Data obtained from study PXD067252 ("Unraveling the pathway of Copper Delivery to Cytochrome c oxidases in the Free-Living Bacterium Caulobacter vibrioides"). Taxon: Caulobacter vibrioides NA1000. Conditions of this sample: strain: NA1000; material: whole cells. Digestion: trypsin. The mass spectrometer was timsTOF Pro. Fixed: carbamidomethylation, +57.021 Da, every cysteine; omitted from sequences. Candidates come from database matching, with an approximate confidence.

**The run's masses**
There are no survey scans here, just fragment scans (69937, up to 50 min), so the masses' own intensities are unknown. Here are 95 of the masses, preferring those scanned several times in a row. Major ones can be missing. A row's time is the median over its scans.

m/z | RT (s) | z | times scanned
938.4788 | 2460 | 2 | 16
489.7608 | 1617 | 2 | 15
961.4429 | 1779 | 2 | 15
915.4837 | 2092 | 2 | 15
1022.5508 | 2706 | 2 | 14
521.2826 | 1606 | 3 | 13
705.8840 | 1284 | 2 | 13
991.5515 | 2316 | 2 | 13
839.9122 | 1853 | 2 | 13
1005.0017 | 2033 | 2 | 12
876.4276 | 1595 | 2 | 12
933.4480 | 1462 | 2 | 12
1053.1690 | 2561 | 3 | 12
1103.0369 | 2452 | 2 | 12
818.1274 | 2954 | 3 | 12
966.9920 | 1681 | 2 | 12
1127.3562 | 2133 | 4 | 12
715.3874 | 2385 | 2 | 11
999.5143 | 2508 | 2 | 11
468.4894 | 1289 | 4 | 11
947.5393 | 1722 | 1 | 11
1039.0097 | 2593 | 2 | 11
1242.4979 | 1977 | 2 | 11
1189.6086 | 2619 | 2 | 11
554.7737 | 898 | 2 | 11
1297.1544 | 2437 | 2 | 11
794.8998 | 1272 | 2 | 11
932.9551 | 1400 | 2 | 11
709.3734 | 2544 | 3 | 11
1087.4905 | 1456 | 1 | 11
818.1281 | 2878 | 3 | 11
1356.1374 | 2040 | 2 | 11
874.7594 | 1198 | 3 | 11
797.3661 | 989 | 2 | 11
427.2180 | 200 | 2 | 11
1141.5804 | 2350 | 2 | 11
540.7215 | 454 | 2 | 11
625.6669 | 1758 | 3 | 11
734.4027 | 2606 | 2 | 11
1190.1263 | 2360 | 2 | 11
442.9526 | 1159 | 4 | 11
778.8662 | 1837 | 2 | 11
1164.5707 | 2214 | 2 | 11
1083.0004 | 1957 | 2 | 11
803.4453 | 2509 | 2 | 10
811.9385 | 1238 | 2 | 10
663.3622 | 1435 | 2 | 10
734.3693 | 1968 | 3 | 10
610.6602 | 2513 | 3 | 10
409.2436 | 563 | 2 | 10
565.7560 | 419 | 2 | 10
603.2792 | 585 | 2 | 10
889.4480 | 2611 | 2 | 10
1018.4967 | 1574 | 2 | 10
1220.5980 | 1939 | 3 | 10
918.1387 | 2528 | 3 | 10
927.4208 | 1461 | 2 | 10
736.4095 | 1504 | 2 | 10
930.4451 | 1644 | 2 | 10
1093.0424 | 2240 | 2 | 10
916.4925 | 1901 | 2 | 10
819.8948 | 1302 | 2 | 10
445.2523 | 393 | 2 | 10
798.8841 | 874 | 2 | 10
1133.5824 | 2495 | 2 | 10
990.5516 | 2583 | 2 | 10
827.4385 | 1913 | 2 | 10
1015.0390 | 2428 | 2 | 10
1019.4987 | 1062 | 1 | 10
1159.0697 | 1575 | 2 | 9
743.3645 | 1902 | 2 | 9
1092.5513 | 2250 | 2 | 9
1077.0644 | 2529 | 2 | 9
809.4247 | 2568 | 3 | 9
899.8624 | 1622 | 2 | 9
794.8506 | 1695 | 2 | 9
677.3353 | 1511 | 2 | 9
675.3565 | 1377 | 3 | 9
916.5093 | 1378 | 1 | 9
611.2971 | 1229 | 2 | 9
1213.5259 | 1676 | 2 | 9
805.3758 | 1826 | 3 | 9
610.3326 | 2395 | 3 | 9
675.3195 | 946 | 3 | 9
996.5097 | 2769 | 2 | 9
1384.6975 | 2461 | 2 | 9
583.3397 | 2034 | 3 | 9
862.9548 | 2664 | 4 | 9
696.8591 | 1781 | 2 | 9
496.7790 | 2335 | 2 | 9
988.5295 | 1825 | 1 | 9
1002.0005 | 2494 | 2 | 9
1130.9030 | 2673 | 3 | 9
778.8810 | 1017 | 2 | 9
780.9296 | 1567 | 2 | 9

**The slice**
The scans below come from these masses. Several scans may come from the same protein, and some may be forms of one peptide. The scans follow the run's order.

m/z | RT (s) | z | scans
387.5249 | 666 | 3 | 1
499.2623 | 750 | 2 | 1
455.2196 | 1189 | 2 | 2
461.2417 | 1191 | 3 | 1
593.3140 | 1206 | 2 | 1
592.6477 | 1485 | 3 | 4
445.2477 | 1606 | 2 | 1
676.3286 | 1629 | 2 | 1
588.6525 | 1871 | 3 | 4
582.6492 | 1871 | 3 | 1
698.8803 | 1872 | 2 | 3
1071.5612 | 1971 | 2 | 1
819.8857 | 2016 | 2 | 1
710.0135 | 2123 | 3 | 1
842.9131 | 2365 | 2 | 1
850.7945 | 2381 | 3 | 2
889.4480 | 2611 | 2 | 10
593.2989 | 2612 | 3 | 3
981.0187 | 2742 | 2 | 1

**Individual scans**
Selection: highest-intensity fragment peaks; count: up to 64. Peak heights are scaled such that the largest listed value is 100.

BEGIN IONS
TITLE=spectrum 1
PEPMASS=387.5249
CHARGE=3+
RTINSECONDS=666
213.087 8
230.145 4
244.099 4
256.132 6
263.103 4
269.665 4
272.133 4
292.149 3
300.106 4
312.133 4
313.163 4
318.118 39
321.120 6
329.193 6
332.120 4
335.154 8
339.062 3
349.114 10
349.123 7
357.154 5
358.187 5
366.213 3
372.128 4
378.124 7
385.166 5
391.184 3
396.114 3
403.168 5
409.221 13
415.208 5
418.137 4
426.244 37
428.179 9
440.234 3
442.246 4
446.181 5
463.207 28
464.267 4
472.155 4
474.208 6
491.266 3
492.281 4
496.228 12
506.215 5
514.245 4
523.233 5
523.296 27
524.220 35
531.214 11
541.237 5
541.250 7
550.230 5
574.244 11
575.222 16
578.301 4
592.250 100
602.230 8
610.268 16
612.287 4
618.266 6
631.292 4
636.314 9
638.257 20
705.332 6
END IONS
Ions assigned:
* 329.193 = y(3)
* 426.244 = y(4)
* 523.296 = y(5)
* 272.133 = b(2)
* 524.220 = b(4)
* 638.257 = b(5)
* 409.221 = y(4)-NH3
* 506.215 = b(4)-H2O
* 610.268 = a(5)
* 523.233 = int. RDHN
Candidate sequences:
1. DRDHNPPGPR, probability 99%
Source protein: Uncharacterized protein (CCNA_00387, A0A0H3C5R7)

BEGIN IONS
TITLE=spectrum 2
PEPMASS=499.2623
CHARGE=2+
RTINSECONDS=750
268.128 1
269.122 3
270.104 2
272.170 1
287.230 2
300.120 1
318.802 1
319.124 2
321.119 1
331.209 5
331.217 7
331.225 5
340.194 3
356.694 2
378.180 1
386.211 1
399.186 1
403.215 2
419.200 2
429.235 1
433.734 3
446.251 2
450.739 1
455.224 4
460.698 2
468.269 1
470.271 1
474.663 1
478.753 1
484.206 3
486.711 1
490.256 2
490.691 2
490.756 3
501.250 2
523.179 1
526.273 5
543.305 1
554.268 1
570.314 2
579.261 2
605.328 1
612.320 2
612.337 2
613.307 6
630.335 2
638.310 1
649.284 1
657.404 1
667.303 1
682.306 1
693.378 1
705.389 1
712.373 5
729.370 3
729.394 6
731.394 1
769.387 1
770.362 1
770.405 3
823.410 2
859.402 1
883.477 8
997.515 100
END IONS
Ions assigned:
* 331.217 = y(2)
* 446.251 = y(3)
* 543.305 = y(4)
* 630.335 = y(5)
* 729.394 = y(6)
* 883.477 = y(8)
* 269.122 = b(4)
* 455.224 = b(6)
* 667.303 = b(8)
* 823.410 = b(9)
* 526.273 = y(4)-NH3
* 612.320 = y(5)-H2O
* 613.307 = y(5)-NH3
* 712.373 = y(6)-NH3
* 356.694 = y(6)-NH3++
* 769.387 = y(7)-NH3
* 433.734 = y(8)-NH3++
* 649.284 = b(8)-H2O
* 490.256 = precursor-H2O++
* 490.756 = precursor-NH3++
* 997.515 = precursor
* 300.120 = int. SPD
* 399.186 = int. VSPD
Candidate sequences:
1. GGPGVSPDRR, probability 99%
Source protein: Uncharacterized protein (CCNA_00387, A0A0H3C5R7)

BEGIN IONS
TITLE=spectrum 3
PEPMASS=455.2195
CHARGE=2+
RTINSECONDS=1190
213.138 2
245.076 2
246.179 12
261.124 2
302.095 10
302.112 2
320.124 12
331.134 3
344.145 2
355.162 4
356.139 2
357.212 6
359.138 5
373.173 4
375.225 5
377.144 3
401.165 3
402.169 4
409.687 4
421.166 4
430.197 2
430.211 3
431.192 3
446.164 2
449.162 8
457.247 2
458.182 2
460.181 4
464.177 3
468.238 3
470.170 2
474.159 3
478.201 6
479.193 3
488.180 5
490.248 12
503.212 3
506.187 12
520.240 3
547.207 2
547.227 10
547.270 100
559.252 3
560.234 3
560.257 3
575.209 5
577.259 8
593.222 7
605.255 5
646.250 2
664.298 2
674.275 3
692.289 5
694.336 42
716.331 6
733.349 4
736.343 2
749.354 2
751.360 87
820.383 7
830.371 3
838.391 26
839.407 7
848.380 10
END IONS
Ions assigned:
* 246.179 = y(2)
* 375.225 = y(3)
* 490.248 = y(4)
* 547.270 = y(5)
* 694.336 = y(6)
* 751.360 = y(7)
* 838.391 = y(8)
* 357.212 = y(3)-H2O
* 733.349 = y(7)-H2O
* 820.383 = y(8)-H2O
* 646.250 = b(7)-H2O
* 245.076 = int. DE
* 302.095 = int. GDE
* 320.124 = int. FGD
* 344.145 = int. DEV
* 377.144 = int. GFGD
* 401.165 = int. GDEV
* 449.162 = int. FGDE
Candidate sequences:
1. ASGFGDEVK, probability 99%
Source protein: Glutamyl-tRNA(Gln) amidotransferase subunit A (gatA, B8GZJ5)

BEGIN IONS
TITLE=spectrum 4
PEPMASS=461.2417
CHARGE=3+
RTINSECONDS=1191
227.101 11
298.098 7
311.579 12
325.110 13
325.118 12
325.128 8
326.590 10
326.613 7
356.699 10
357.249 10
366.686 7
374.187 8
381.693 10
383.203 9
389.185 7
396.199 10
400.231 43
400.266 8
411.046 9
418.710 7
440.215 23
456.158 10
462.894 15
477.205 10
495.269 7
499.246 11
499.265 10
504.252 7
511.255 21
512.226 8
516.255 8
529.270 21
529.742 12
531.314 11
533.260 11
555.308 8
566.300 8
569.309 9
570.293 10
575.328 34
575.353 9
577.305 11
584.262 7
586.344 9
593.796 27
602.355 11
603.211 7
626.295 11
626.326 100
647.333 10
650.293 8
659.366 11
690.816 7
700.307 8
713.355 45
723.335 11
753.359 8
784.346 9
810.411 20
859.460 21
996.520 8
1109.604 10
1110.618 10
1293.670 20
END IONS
Ions assigned:
* 357.249 = y(3)
* 531.314 = y(5)
* 602.355 = y(6)
* 659.366 = y(7)
* 859.460 = y(9)
* 996.520 = y(10)
* 1109.604 = y(11)
* 555.308 = y(11)++
* 723.335 = b(7)
Candidate sequences:
1. SGQLHAEGASSLPK, probability 90%
Source protein: Uncharacterized protein (CCNA_02533, A0A0H3CCD0)

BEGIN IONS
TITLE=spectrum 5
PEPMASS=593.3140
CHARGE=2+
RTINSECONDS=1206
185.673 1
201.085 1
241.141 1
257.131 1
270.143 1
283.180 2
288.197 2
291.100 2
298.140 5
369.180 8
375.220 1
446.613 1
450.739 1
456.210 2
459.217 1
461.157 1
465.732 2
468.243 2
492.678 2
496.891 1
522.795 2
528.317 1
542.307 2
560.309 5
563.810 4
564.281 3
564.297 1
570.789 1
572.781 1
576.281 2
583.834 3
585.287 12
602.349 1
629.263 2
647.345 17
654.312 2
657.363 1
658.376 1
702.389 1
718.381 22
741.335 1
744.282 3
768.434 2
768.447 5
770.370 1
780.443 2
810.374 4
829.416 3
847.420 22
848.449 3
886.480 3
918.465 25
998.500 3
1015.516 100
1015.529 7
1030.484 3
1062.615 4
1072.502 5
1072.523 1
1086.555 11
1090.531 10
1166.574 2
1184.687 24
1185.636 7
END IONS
Ions assigned:
* 560.309 = y(5)
* 647.345 = y(6)
* 718.381 = y(7)
* 847.420 = y(8)
* 918.465 = y(9)
* 1015.516 = y(10)
* 1086.555 = y(11)
* 468.243 = b(5)
* 542.307 = y(5)-H2O
* 829.416 = y(8)-H2O
* 450.739 = y(9)-H2O++
* 998.500 = y(10)-NH3
* 810.374 = b(9)-NH3
* 201.085 = int. AE
* 298.140 = int. PAE
* 456.210 = int. PAEAS
Candidate sequences:
1. VAPAEASSNLAR, probability 99%
Source protein: Glutamyl-tRNA(Gln) amidotransferase subunit A (gatA, B8GZJ5)

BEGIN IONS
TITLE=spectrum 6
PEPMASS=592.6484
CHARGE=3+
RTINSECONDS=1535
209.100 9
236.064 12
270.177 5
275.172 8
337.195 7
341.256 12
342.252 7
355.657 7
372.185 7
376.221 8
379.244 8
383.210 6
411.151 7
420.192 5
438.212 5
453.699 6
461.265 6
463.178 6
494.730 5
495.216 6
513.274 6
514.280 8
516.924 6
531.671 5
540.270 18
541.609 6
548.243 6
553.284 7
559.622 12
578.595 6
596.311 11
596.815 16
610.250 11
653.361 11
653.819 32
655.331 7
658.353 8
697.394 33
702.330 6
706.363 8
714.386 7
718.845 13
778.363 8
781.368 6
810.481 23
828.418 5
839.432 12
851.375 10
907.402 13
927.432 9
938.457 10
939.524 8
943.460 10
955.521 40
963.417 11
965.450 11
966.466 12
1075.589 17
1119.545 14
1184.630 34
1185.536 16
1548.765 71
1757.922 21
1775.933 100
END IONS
Ions assigned: no assignments
Candidate sequences: none found

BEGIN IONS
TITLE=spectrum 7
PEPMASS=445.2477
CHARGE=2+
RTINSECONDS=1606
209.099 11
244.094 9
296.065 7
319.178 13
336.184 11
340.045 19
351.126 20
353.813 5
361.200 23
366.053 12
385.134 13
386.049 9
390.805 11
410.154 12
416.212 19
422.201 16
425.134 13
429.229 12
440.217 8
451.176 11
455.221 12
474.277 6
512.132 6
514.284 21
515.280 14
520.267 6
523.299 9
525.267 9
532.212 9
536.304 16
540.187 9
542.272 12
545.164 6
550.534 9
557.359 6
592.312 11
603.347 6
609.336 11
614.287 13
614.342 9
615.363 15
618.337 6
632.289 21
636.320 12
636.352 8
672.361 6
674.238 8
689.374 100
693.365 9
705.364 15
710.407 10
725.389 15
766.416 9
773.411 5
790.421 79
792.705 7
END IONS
Ions assigned:
* 361.200 = y(2)
* 474.277 = y(3)
* 689.374 = y(5)
* 790.421 = y(6)
* 416.212 = b(4)
* 336.184 = y(5)-H2O++
Candidate sequences:
1. VTSQLWR, probability 85%
2. another sequence or form, probability 15%
Source protein: Glutamyl-tRNA(Gln) amidotransferase subunit A (gatA, B8GZJ5)

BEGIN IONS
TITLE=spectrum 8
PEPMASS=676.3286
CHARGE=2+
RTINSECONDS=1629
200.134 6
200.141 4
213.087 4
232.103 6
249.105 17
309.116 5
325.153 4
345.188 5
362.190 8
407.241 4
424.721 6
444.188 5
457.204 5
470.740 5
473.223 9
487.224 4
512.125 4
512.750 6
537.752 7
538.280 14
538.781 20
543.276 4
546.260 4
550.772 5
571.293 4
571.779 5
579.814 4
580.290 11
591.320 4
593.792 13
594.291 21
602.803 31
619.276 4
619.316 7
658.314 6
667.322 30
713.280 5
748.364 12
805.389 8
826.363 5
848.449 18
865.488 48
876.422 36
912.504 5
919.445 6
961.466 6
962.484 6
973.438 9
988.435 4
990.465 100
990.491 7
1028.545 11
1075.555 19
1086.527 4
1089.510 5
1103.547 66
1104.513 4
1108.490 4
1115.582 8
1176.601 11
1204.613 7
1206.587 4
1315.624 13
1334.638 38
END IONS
Ions assigned:
* 249.105 = y(2)
* 362.190 = y(3)
* 619.316 = b(5)
* 748.364 = b(6)
* 805.389 = b(7)
* 876.422 = b(8)
* 990.465 = b(9)
* 1103.547 = b(10)
* 1204.613 = b(11)
* 602.803 = b(11)++
* 973.438 = b(9)-NH3
* 487.224 = b(9)-NH3++
* 1086.527 = b(10)-NH3
* 543.276 = b(10)-H2O++
* 593.792 = b(11)-H2O++
* 594.291 = b(11)-NH3++
* 1075.555 = a(10)
* 1176.601 = a(11)
* 667.322 = precursor-H2O++
Candidate sequences:
1. YGLREEGANLTE, probability 99%
Source protein: Glutamyl-tRNA(Gln) amidotransferase subunit A (gatA, B8GZJ5)

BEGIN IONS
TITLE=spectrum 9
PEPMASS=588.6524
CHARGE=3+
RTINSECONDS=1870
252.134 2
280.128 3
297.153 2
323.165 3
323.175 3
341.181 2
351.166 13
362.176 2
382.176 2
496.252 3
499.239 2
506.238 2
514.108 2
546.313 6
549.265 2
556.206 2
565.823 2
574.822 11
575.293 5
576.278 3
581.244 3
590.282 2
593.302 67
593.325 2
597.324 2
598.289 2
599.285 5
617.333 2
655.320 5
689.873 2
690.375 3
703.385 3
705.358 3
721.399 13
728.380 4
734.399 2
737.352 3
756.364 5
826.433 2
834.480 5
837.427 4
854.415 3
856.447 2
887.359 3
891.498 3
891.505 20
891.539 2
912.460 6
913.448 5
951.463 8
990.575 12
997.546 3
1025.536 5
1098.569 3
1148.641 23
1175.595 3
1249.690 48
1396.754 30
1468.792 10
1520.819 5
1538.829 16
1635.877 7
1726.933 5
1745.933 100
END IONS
Ions assigned:
* 496.252 = y(4)
* 593.302 = y(5)
* 721.399 = y(6)
* 834.480 = y(7)
* 891.505 = y(8)
* 990.575 = y(9)
* 546.313 = y(10)++
* 1148.641 = y(11)
* 574.822 = y(11)++
* 1249.690 = y(12)
* 1396.754 = y(13)
* 734.399 = y(14)++
* 1538.829 = y(15)
* 1635.877 = y(16)
* 297.153 = b(3)
* 575.293 = y(5)-H2O
* 576.278 = y(5)-NH3
* 703.385 = y(6)-H2O
* 565.823 = y(11)-H2O++
* 689.873 = y(13)-H2O++
* 690.375 = y(13)-NH3++
* 1520.819 = y(15)-H2O
* 280.128 = b(3)-NH3
* 351.166 = b(4)-NH3
* 598.289 = b(6)-H2O
* 599.285 = b(6)-NH3
* 655.320 = b(7)-H2O
* 756.364 = b(8)-H2O
* 912.460 = b(10)-H2O
* 913.448 = b(10)-NH3
* 1025.536 = b(11)-H2O
Candidate sequences:
1. QPAAFTGTVGIKPTYGR, probability 99%
Source protein: Glutamyl-tRNA(Gln) amidotransferase subunit A (gatA, B8GZJ5)

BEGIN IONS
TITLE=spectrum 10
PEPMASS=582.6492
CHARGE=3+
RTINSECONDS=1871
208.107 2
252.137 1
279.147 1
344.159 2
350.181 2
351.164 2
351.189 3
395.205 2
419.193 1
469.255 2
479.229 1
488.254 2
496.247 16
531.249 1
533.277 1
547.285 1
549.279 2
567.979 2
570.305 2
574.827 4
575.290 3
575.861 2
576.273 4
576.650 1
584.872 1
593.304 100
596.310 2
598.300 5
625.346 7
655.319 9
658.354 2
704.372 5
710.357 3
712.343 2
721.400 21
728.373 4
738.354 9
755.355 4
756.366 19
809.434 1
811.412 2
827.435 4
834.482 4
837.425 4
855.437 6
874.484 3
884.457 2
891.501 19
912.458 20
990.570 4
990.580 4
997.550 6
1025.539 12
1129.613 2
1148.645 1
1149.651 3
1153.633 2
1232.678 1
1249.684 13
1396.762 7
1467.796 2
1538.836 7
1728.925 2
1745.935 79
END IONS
Ions assigned: no assignments
Candidate sequences: no reliable match

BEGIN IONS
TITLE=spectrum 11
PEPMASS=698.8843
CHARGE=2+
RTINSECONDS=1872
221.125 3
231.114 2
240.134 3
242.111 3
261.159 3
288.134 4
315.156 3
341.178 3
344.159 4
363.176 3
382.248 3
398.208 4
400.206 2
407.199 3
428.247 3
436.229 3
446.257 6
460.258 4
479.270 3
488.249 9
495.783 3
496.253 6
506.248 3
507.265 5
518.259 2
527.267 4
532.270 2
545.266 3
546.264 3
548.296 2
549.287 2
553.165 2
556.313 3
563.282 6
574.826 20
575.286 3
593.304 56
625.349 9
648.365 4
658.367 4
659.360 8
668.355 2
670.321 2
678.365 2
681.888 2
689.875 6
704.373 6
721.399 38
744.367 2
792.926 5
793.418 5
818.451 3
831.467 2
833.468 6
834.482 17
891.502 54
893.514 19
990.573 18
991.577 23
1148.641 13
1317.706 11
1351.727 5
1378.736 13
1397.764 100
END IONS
Against scan 9, this peptide measures about 367.18 Da lighter. Recurring here: that scan's y(4), y(5), y(6), y(7), y(8), y(9), y(11) and y(11)++.
Ions assigned:
* 496.253 = y(4)
* 593.304 = y(5)
* 721.399 = y(6)
* 834.482 = y(7)
* 891.502 = y(8)
* 446.257 = y(8)++
* 990.573 = y(9)
* 1148.641 = y(11)
* 574.826 = y(11)++
* 625.349 = y(12)++
* 563.282 = b(6)
* 704.373 = y(6)-NH3
* 231.114 = b(2)-H2O
* 288.134 = b(3)-H2O
* 488.249 = b(5)-H2O
* 545.266 = b(6)-H2O
* 221.125 = a(2)
* 689.875 = precursor-H2O++
Candidate sequences:
1. FTGTVGIKPTYGR, probability 99%
Source protein: Glutamyl-tRNA(Gln) amidotransferase subunit A (gatA, B8GZJ5)

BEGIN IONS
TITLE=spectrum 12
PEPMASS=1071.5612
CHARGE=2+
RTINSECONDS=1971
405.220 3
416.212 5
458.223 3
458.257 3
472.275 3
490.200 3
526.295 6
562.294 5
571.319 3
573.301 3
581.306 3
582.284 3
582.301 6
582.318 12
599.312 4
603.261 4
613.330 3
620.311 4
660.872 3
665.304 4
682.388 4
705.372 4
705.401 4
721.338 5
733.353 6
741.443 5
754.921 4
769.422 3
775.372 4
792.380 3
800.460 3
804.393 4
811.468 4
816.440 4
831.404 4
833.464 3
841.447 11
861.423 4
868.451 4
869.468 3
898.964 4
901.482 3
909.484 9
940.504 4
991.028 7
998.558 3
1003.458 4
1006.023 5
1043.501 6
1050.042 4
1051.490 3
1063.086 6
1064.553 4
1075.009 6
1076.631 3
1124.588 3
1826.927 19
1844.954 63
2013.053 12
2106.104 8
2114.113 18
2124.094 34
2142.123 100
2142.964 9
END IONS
Ions assigned:
* 901.482 = y(8)
* 841.447 = y(16)++
* 1844.954 = y(17)
* 816.440 = b(8)
* 1826.927 = y(17)-H2O
* 2142.123 = precursor
Candidate sequences:
1. SPLYAINGIPQSTPIRDGSR, probability 35%
2. another sequence or form, probability 65%
Source protein: TonB-dependent receptor (B7Z12_05125, A0A258DBD3), if the peptide is right

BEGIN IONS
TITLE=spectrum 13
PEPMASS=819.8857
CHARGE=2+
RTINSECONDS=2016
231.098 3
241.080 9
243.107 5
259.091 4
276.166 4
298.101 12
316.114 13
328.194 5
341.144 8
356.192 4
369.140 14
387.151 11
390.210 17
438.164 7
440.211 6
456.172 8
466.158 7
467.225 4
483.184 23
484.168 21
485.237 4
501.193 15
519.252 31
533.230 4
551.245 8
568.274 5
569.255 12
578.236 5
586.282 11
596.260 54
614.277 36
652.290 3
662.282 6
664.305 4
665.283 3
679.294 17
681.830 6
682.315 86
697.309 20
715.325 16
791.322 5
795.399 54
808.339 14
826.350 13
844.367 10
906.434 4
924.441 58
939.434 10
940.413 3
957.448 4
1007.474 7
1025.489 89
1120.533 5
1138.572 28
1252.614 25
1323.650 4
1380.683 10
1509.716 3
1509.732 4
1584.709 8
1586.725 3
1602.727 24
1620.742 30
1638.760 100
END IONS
Ions assigned:
* 276.166 = y(2)
* 390.210 = y(3)
* 519.252 = y(4)
* 682.315 = y(5)
* 795.399 = y(6)
* 924.441 = y(7)
* 1025.489 = y(8)
* 1138.572 = y(9)
* 1252.614 = y(10)
* 1323.650 = y(11)
* 1380.683 = y(12)
* 1509.716 = y(13)
* 259.091 = b(2)
* 316.114 = b(3)
* 387.151 = b(4)
* 501.193 = b(5)
* 614.277 = b(6)
* 715.325 = b(7)
* 844.367 = b(8)
* 957.448 = b(9)
* 664.305 = y(5)-H2O
* 665.283 = y(5)-NH3
* 906.434 = y(7)-H2O
* 1007.474 = y(8)-H2O
* 681.830 = y(12)-H2O++
* 241.080 = b(2)-H2O
* 298.101 = b(3)-H2O
* 369.140 = b(4)-H2O
* 483.184 = b(5)-H2O
* 484.168 = b(5)-NH3
* 697.309 = b(7)-H2O
* 826.350 = b(8)-H2O
* 939.434 = b(9)-H2O
* 231.098 = a(2)
* 586.282 = a(6)
* 1638.760 = precursor
* 243.107 = int. GAN
* 356.192 = int. GANL
Candidate sequences:
1. EEGANLTEIYENTR, probability 99%
Source protein: Glutamyl-tRNA(Gln) amidotransferase subunit A (gatA, B8GZJ5)

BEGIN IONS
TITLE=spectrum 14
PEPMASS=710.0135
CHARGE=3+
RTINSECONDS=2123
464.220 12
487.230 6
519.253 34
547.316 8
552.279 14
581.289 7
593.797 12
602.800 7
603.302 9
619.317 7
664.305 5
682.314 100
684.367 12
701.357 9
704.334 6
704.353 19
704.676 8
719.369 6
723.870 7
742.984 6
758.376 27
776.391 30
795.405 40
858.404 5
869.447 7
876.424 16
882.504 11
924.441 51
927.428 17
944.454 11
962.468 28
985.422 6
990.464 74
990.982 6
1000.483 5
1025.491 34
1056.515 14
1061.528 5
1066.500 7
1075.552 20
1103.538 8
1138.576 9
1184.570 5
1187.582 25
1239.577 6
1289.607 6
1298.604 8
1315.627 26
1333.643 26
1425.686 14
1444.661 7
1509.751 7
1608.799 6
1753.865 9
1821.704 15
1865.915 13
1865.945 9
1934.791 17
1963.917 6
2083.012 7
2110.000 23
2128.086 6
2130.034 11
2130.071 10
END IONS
Compared with scan 13, the neutral mass is about 489.26 Da heavier. Shared peaks include scan 13's y(4), y(5), y(6), y(7), y(8) and y(9). Moved by the same mass: scan 13's b(4) to 876.424 (b(8) here), b(5) to 990.464 (b(9) here), b(6) to 1103.538 (b(10) here), b(8) to 1333.643 (b(12) here).
Ions assigned:
* 519.253 = y(4)
* 682.314 = y(5)
* 795.405 = y(6)
* 924.441 = y(7)
* 1025.491 = y(8)
* 1138.576 = y(9)
* 619.317 = b(5)
* 876.424 = b(8)
* 990.464 = b(9)
* 1103.538 = b(10)
* 552.279 = b(10)++
* 602.800 = b(11)++
* 1333.643 = b(12)
* 723.870 = b(13)++
* 664.305 = y(5)-H2O
* 858.404 = b(8)-H2O
* 487.230 = b(9)-NH3++
* 1187.582 = b(11)-NH3
* 593.797 = b(11)-H2O++
* 1315.627 = b(12)-H2O
* 962.468 = a(9)
* 1075.552 = a(10)
* 704.334 = precursor-NH3+++
* 603.302 = b(11)++ iso1
Candidate sequences:
1. YGLREEGANLTEIYENTR, probability 90%
Source protein: Glutamyl-tRNA(Gln) amidotransferase subunit A (gatA, B8GZJ5)

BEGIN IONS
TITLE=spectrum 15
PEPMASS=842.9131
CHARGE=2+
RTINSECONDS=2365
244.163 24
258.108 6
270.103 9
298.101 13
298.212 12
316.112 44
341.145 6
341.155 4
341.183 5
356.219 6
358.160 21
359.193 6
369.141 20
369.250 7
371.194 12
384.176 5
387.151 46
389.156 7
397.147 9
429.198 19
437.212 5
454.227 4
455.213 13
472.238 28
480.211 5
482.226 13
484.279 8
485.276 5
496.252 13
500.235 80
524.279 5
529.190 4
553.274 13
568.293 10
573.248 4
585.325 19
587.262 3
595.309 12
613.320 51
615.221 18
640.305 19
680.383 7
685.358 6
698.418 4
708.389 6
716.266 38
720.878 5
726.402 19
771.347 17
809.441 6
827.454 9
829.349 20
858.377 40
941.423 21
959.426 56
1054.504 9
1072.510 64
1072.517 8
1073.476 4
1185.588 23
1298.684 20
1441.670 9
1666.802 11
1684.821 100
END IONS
Ions assigned:
* 244.163 = y(2)
* 359.193 = y(3)
* 496.252 = y(4)
* 553.274 = y(5)
* 640.305 = y(6)
* 771.347 = y(7)
* 858.377 = y(8)
* 959.426 = y(9)
* 480.211 = y(9)++
* 1072.510 = y(10)
* 1185.588 = y(11)
* 1298.684 = y(12)
* 685.358 = y(13)++
* 720.878 = y(14)++
* 316.112 = b(3)
* 387.151 = b(4)
* 500.235 = b(5)
* 613.320 = b(6)
* 726.402 = b(7)
* 827.454 = b(8)
* 1441.670 = b(14)
* 341.183 = y(3)-H2O
* 941.423 = y(9)-H2O
* 1054.504 = y(10)-H2O
* 298.101 = b(3)-H2O
* 369.141 = b(4)-H2O
* 482.226 = b(5)-H2O
* 595.309 = b(6)-H2O
* 708.389 = b(7)-H2O
* 809.441 = b(8)-H2O
* 472.238 = a(5)
* 585.325 = a(6)
* 1684.821 = precursor
* 258.108 = int. DAA
* 298.212 = int. ALL
* 369.250 = int. AALL
* 371.194 = int. DAAL
* 397.147 = int. SGHD
Candidate sequences:
1. EDAALLLTSMSGHDPK, probability 99%
Source protein: Glutamyl-tRNA(Gln) amidotransferase subunit A (gatA, B8GZJ5)

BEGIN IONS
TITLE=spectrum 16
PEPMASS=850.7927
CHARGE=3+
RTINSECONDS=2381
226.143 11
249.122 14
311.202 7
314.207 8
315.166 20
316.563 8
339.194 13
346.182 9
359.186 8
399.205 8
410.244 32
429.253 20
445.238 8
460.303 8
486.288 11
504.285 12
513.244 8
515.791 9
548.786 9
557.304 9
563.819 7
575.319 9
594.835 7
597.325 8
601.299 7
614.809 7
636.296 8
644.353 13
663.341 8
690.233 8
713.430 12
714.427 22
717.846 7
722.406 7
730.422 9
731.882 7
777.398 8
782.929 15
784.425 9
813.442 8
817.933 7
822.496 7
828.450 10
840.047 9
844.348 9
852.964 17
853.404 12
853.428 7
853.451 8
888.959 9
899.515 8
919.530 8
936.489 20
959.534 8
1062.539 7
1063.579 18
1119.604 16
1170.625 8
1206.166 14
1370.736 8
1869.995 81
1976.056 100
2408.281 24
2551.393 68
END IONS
Ions assigned:
* 486.288 = y(4)
* 713.430 = y(6)
* 828.450 = y(7)
* 563.819 = y(11)++
* 1976.056 = y(20)
* 2408.281 = y(24)
* 315.166 = b(4)
* 575.319 = b(6)
* 936.489 = y(19)-NH3++
* 410.244 = b(5)-H2O
* 557.304 = b(6)-H2O
* 644.353 = b(7)-H2O
* 899.515 = b(10)-H2O
* 852.964 = b(19)-H2O++
Candidate sequences:
1. AAATLFSAAILAHGEVAGADARPIEK, probability 90%
Source protein: FeaR-family transcriptional regulator (CCNA_00750, A0A0H3C670)

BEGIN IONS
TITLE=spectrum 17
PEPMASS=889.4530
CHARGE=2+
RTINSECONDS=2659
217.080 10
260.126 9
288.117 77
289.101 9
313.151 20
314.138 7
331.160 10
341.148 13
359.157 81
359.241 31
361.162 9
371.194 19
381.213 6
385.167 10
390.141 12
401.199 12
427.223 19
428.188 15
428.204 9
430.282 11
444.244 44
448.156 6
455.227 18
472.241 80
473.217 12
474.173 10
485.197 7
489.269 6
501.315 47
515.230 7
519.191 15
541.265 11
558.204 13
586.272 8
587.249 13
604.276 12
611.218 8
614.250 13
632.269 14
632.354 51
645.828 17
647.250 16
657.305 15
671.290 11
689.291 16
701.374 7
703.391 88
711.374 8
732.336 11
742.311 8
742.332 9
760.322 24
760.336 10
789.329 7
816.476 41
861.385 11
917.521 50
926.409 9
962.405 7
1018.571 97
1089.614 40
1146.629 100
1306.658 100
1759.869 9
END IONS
Ions assigned:
* 359.241 = y(3)
* 430.282 = y(4)
* 501.315 = y(5)
* 632.354 = y(6)
* 703.391 = y(7)
* 816.476 = y(8)
* 917.521 = y(9)
* 1018.571 = y(10)
* 1089.614 = y(11)
* 1146.629 = y(12)
* 1306.658 = y(13)
* 217.080 = b(2)
* 288.117 = b(3)
* 359.157 = b(4)
* 472.241 = b(5)
* 632.269 = b(6)
* 689.291 = b(7)
* 760.336 = b(8)
* 861.385 = b(9)
* 701.374 = y(14)-H2O++
* 341.148 = b(4)-H2O
* 671.290 = b(7)-H2O
* 742.311 = b(8)-H2O
* 260.126 = a(3)
* 331.160 = a(4)
* 444.244 = a(5)
* 604.276 = a(6)
* 732.336 = a(8)
* 371.194 = int. DAAL
Candidate sequences:
1. TDAALCGATTLAMAALAR, probability 99%
Source protein: Glucosyltransferase (CCNA_00501, A0A0H3C602)

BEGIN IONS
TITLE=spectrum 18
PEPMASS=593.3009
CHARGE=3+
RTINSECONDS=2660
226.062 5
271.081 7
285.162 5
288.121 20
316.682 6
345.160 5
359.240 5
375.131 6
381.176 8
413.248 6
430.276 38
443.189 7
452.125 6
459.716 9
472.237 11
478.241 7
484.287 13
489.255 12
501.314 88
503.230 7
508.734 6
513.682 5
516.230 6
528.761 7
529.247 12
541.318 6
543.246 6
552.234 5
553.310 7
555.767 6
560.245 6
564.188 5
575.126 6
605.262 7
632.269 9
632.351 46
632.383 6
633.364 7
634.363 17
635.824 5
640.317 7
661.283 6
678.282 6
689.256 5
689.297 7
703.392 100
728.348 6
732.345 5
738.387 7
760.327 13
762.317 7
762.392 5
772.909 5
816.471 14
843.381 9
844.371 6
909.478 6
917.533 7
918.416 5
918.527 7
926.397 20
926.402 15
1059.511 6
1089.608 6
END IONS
Same neutral mass as scan 17, at another charge and at about the same time. The peaks in common include scan 17's y(3), y(4), y(5), y(6), y(7), y(8), y(9) and y(11).
Ions assigned:
* 359.240 = y(3)
* 430.276 = y(4)
* 501.314 = y(5)
* 632.351 = y(6)
* 316.682 = y(6)++
* 703.392 = y(7)
* 816.471 = y(8)
* 917.533 = y(9)
* 1089.608 = y(11)
* 288.121 = b(3)
* 472.237 = b(5)
* 632.269 = b(6)
* 689.297 = b(7)
* 760.327 = b(8)
* 413.248 = y(4)-NH3
* 484.287 = y(5)-NH3
* 772.909 = y(16)-NH3++
* 843.381 = b(9)-H2O
* 345.160 = int. ALC
Candidate sequences:
1. TDAALCGATTLAMAALAR, probability 99%
Source protein: Glucosyltransferase (CCNA_00501, A0A0H3C602)

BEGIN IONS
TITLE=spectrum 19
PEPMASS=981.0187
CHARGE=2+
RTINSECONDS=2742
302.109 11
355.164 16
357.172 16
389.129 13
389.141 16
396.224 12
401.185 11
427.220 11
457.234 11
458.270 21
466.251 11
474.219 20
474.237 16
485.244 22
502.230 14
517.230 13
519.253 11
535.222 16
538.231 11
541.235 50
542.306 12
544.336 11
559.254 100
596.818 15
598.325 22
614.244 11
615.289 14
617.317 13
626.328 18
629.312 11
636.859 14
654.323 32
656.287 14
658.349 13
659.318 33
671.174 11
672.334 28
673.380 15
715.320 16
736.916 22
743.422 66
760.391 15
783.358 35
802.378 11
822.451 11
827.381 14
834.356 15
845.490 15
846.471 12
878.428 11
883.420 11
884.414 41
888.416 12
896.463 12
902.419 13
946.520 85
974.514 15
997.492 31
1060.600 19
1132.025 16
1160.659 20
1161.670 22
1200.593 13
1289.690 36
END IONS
Ions assigned:
* 544.336 = y(6)
* 673.380 = y(7)
* 946.520 = y(10)
* 1160.659 = y(12)
* 1289.690 = y(13)
* 559.254 = b(5)
* 672.334 = b(6)
* 902.419 = b(8)
* 541.235 = b(5)-H2O
* 654.323 = b(6)-H2O
* 783.358 = b(7)-H2O
* 884.414 = b(8)-H2O
* 997.492 = b(9)-H2O
* 389.141 = int. WDS
* 502.230 = int. WDSI
* 1161.670 = y(12) iso1
Candidate sequences:
1. AVWDSIETITTAEAALAAK, probability 90%
Source protein: FeaR-family transcriptional regulator (CCNA_00750, A0A0H3C670)

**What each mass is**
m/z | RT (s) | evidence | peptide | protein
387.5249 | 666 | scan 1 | DRDHNPPGPR | Uncharacterized protein (A0A0H3C5R7)
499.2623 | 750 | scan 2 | GGPGVSPDRR | Uncharacterized protein (A0A0H3C5R7)
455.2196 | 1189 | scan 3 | ASGFGDEVK | gatA
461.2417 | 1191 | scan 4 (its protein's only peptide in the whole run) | SGQLHAEGASSLPK | Uncharacterized protein (A0A0H3CCD0) (rests on one peptide)
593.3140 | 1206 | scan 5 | VAPAEASSNLAR | gatA
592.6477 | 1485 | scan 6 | no label | -
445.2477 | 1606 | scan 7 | VTSQLWR | gatA
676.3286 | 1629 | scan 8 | YGLREEGANLTE | gatA
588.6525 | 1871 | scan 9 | QPAAFTGTVGIKPTYGR | gatA
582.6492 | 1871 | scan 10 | no label | -
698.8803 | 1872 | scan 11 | FTGTVGIKPTYGR | gatA
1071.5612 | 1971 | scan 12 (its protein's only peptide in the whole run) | SPLYAINGIPQSTPIRDGSR (only a guess) | TonB-dependent receptor (A0A258DBD3), if the peptide is right (rests on one peptide)
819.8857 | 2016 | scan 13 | EEGANLTEIYENTR | gatA
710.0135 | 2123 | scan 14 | YGLREEGANLTEIYENTR | gatA
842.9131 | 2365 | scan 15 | EDAALLLTSMSGHDPK | gatA
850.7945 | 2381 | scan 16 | AAATLFSAAILAHGEVAGADARPIEK | FeaR-family transcriptional regulator (A0A0H3C670)
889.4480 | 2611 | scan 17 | TDAALCGATTLAMAALAR | Glucosyltransferase (A0A0H3C602)
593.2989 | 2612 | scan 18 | TDAALCGATTLAMAALAR | Glucosyltransferase (A0A0H3C602)
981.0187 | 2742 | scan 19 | AVWDSIETITTAEAALAAK | FeaR-family transcriptional regulator (A0A0H3C670)

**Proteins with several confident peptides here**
- Scans 1 and 2: 2 peptides of Uncharacterized protein (CCNA_00387, A0A0H3C5R7). These scans cover residues 28-37 and 52-61 of its 140 residues.
- Scans 3, 5, 7, 8, 9, 11, 13, 14 and 15: 9 peptides of Glutamyl-tRNA(Gln) amidotransferase subunit A (gatA, B8GZJ5). These scans cover residues 105-111, 184-200, 224-239, 315-326 and 332-358 of its 489 residues.
- Scans 16 and 19: 2 peptides of FeaR-family transcriptional regulator (CCNA_00750, A0A0H3C670). These scans cover residues 168-212 of its 342 residues.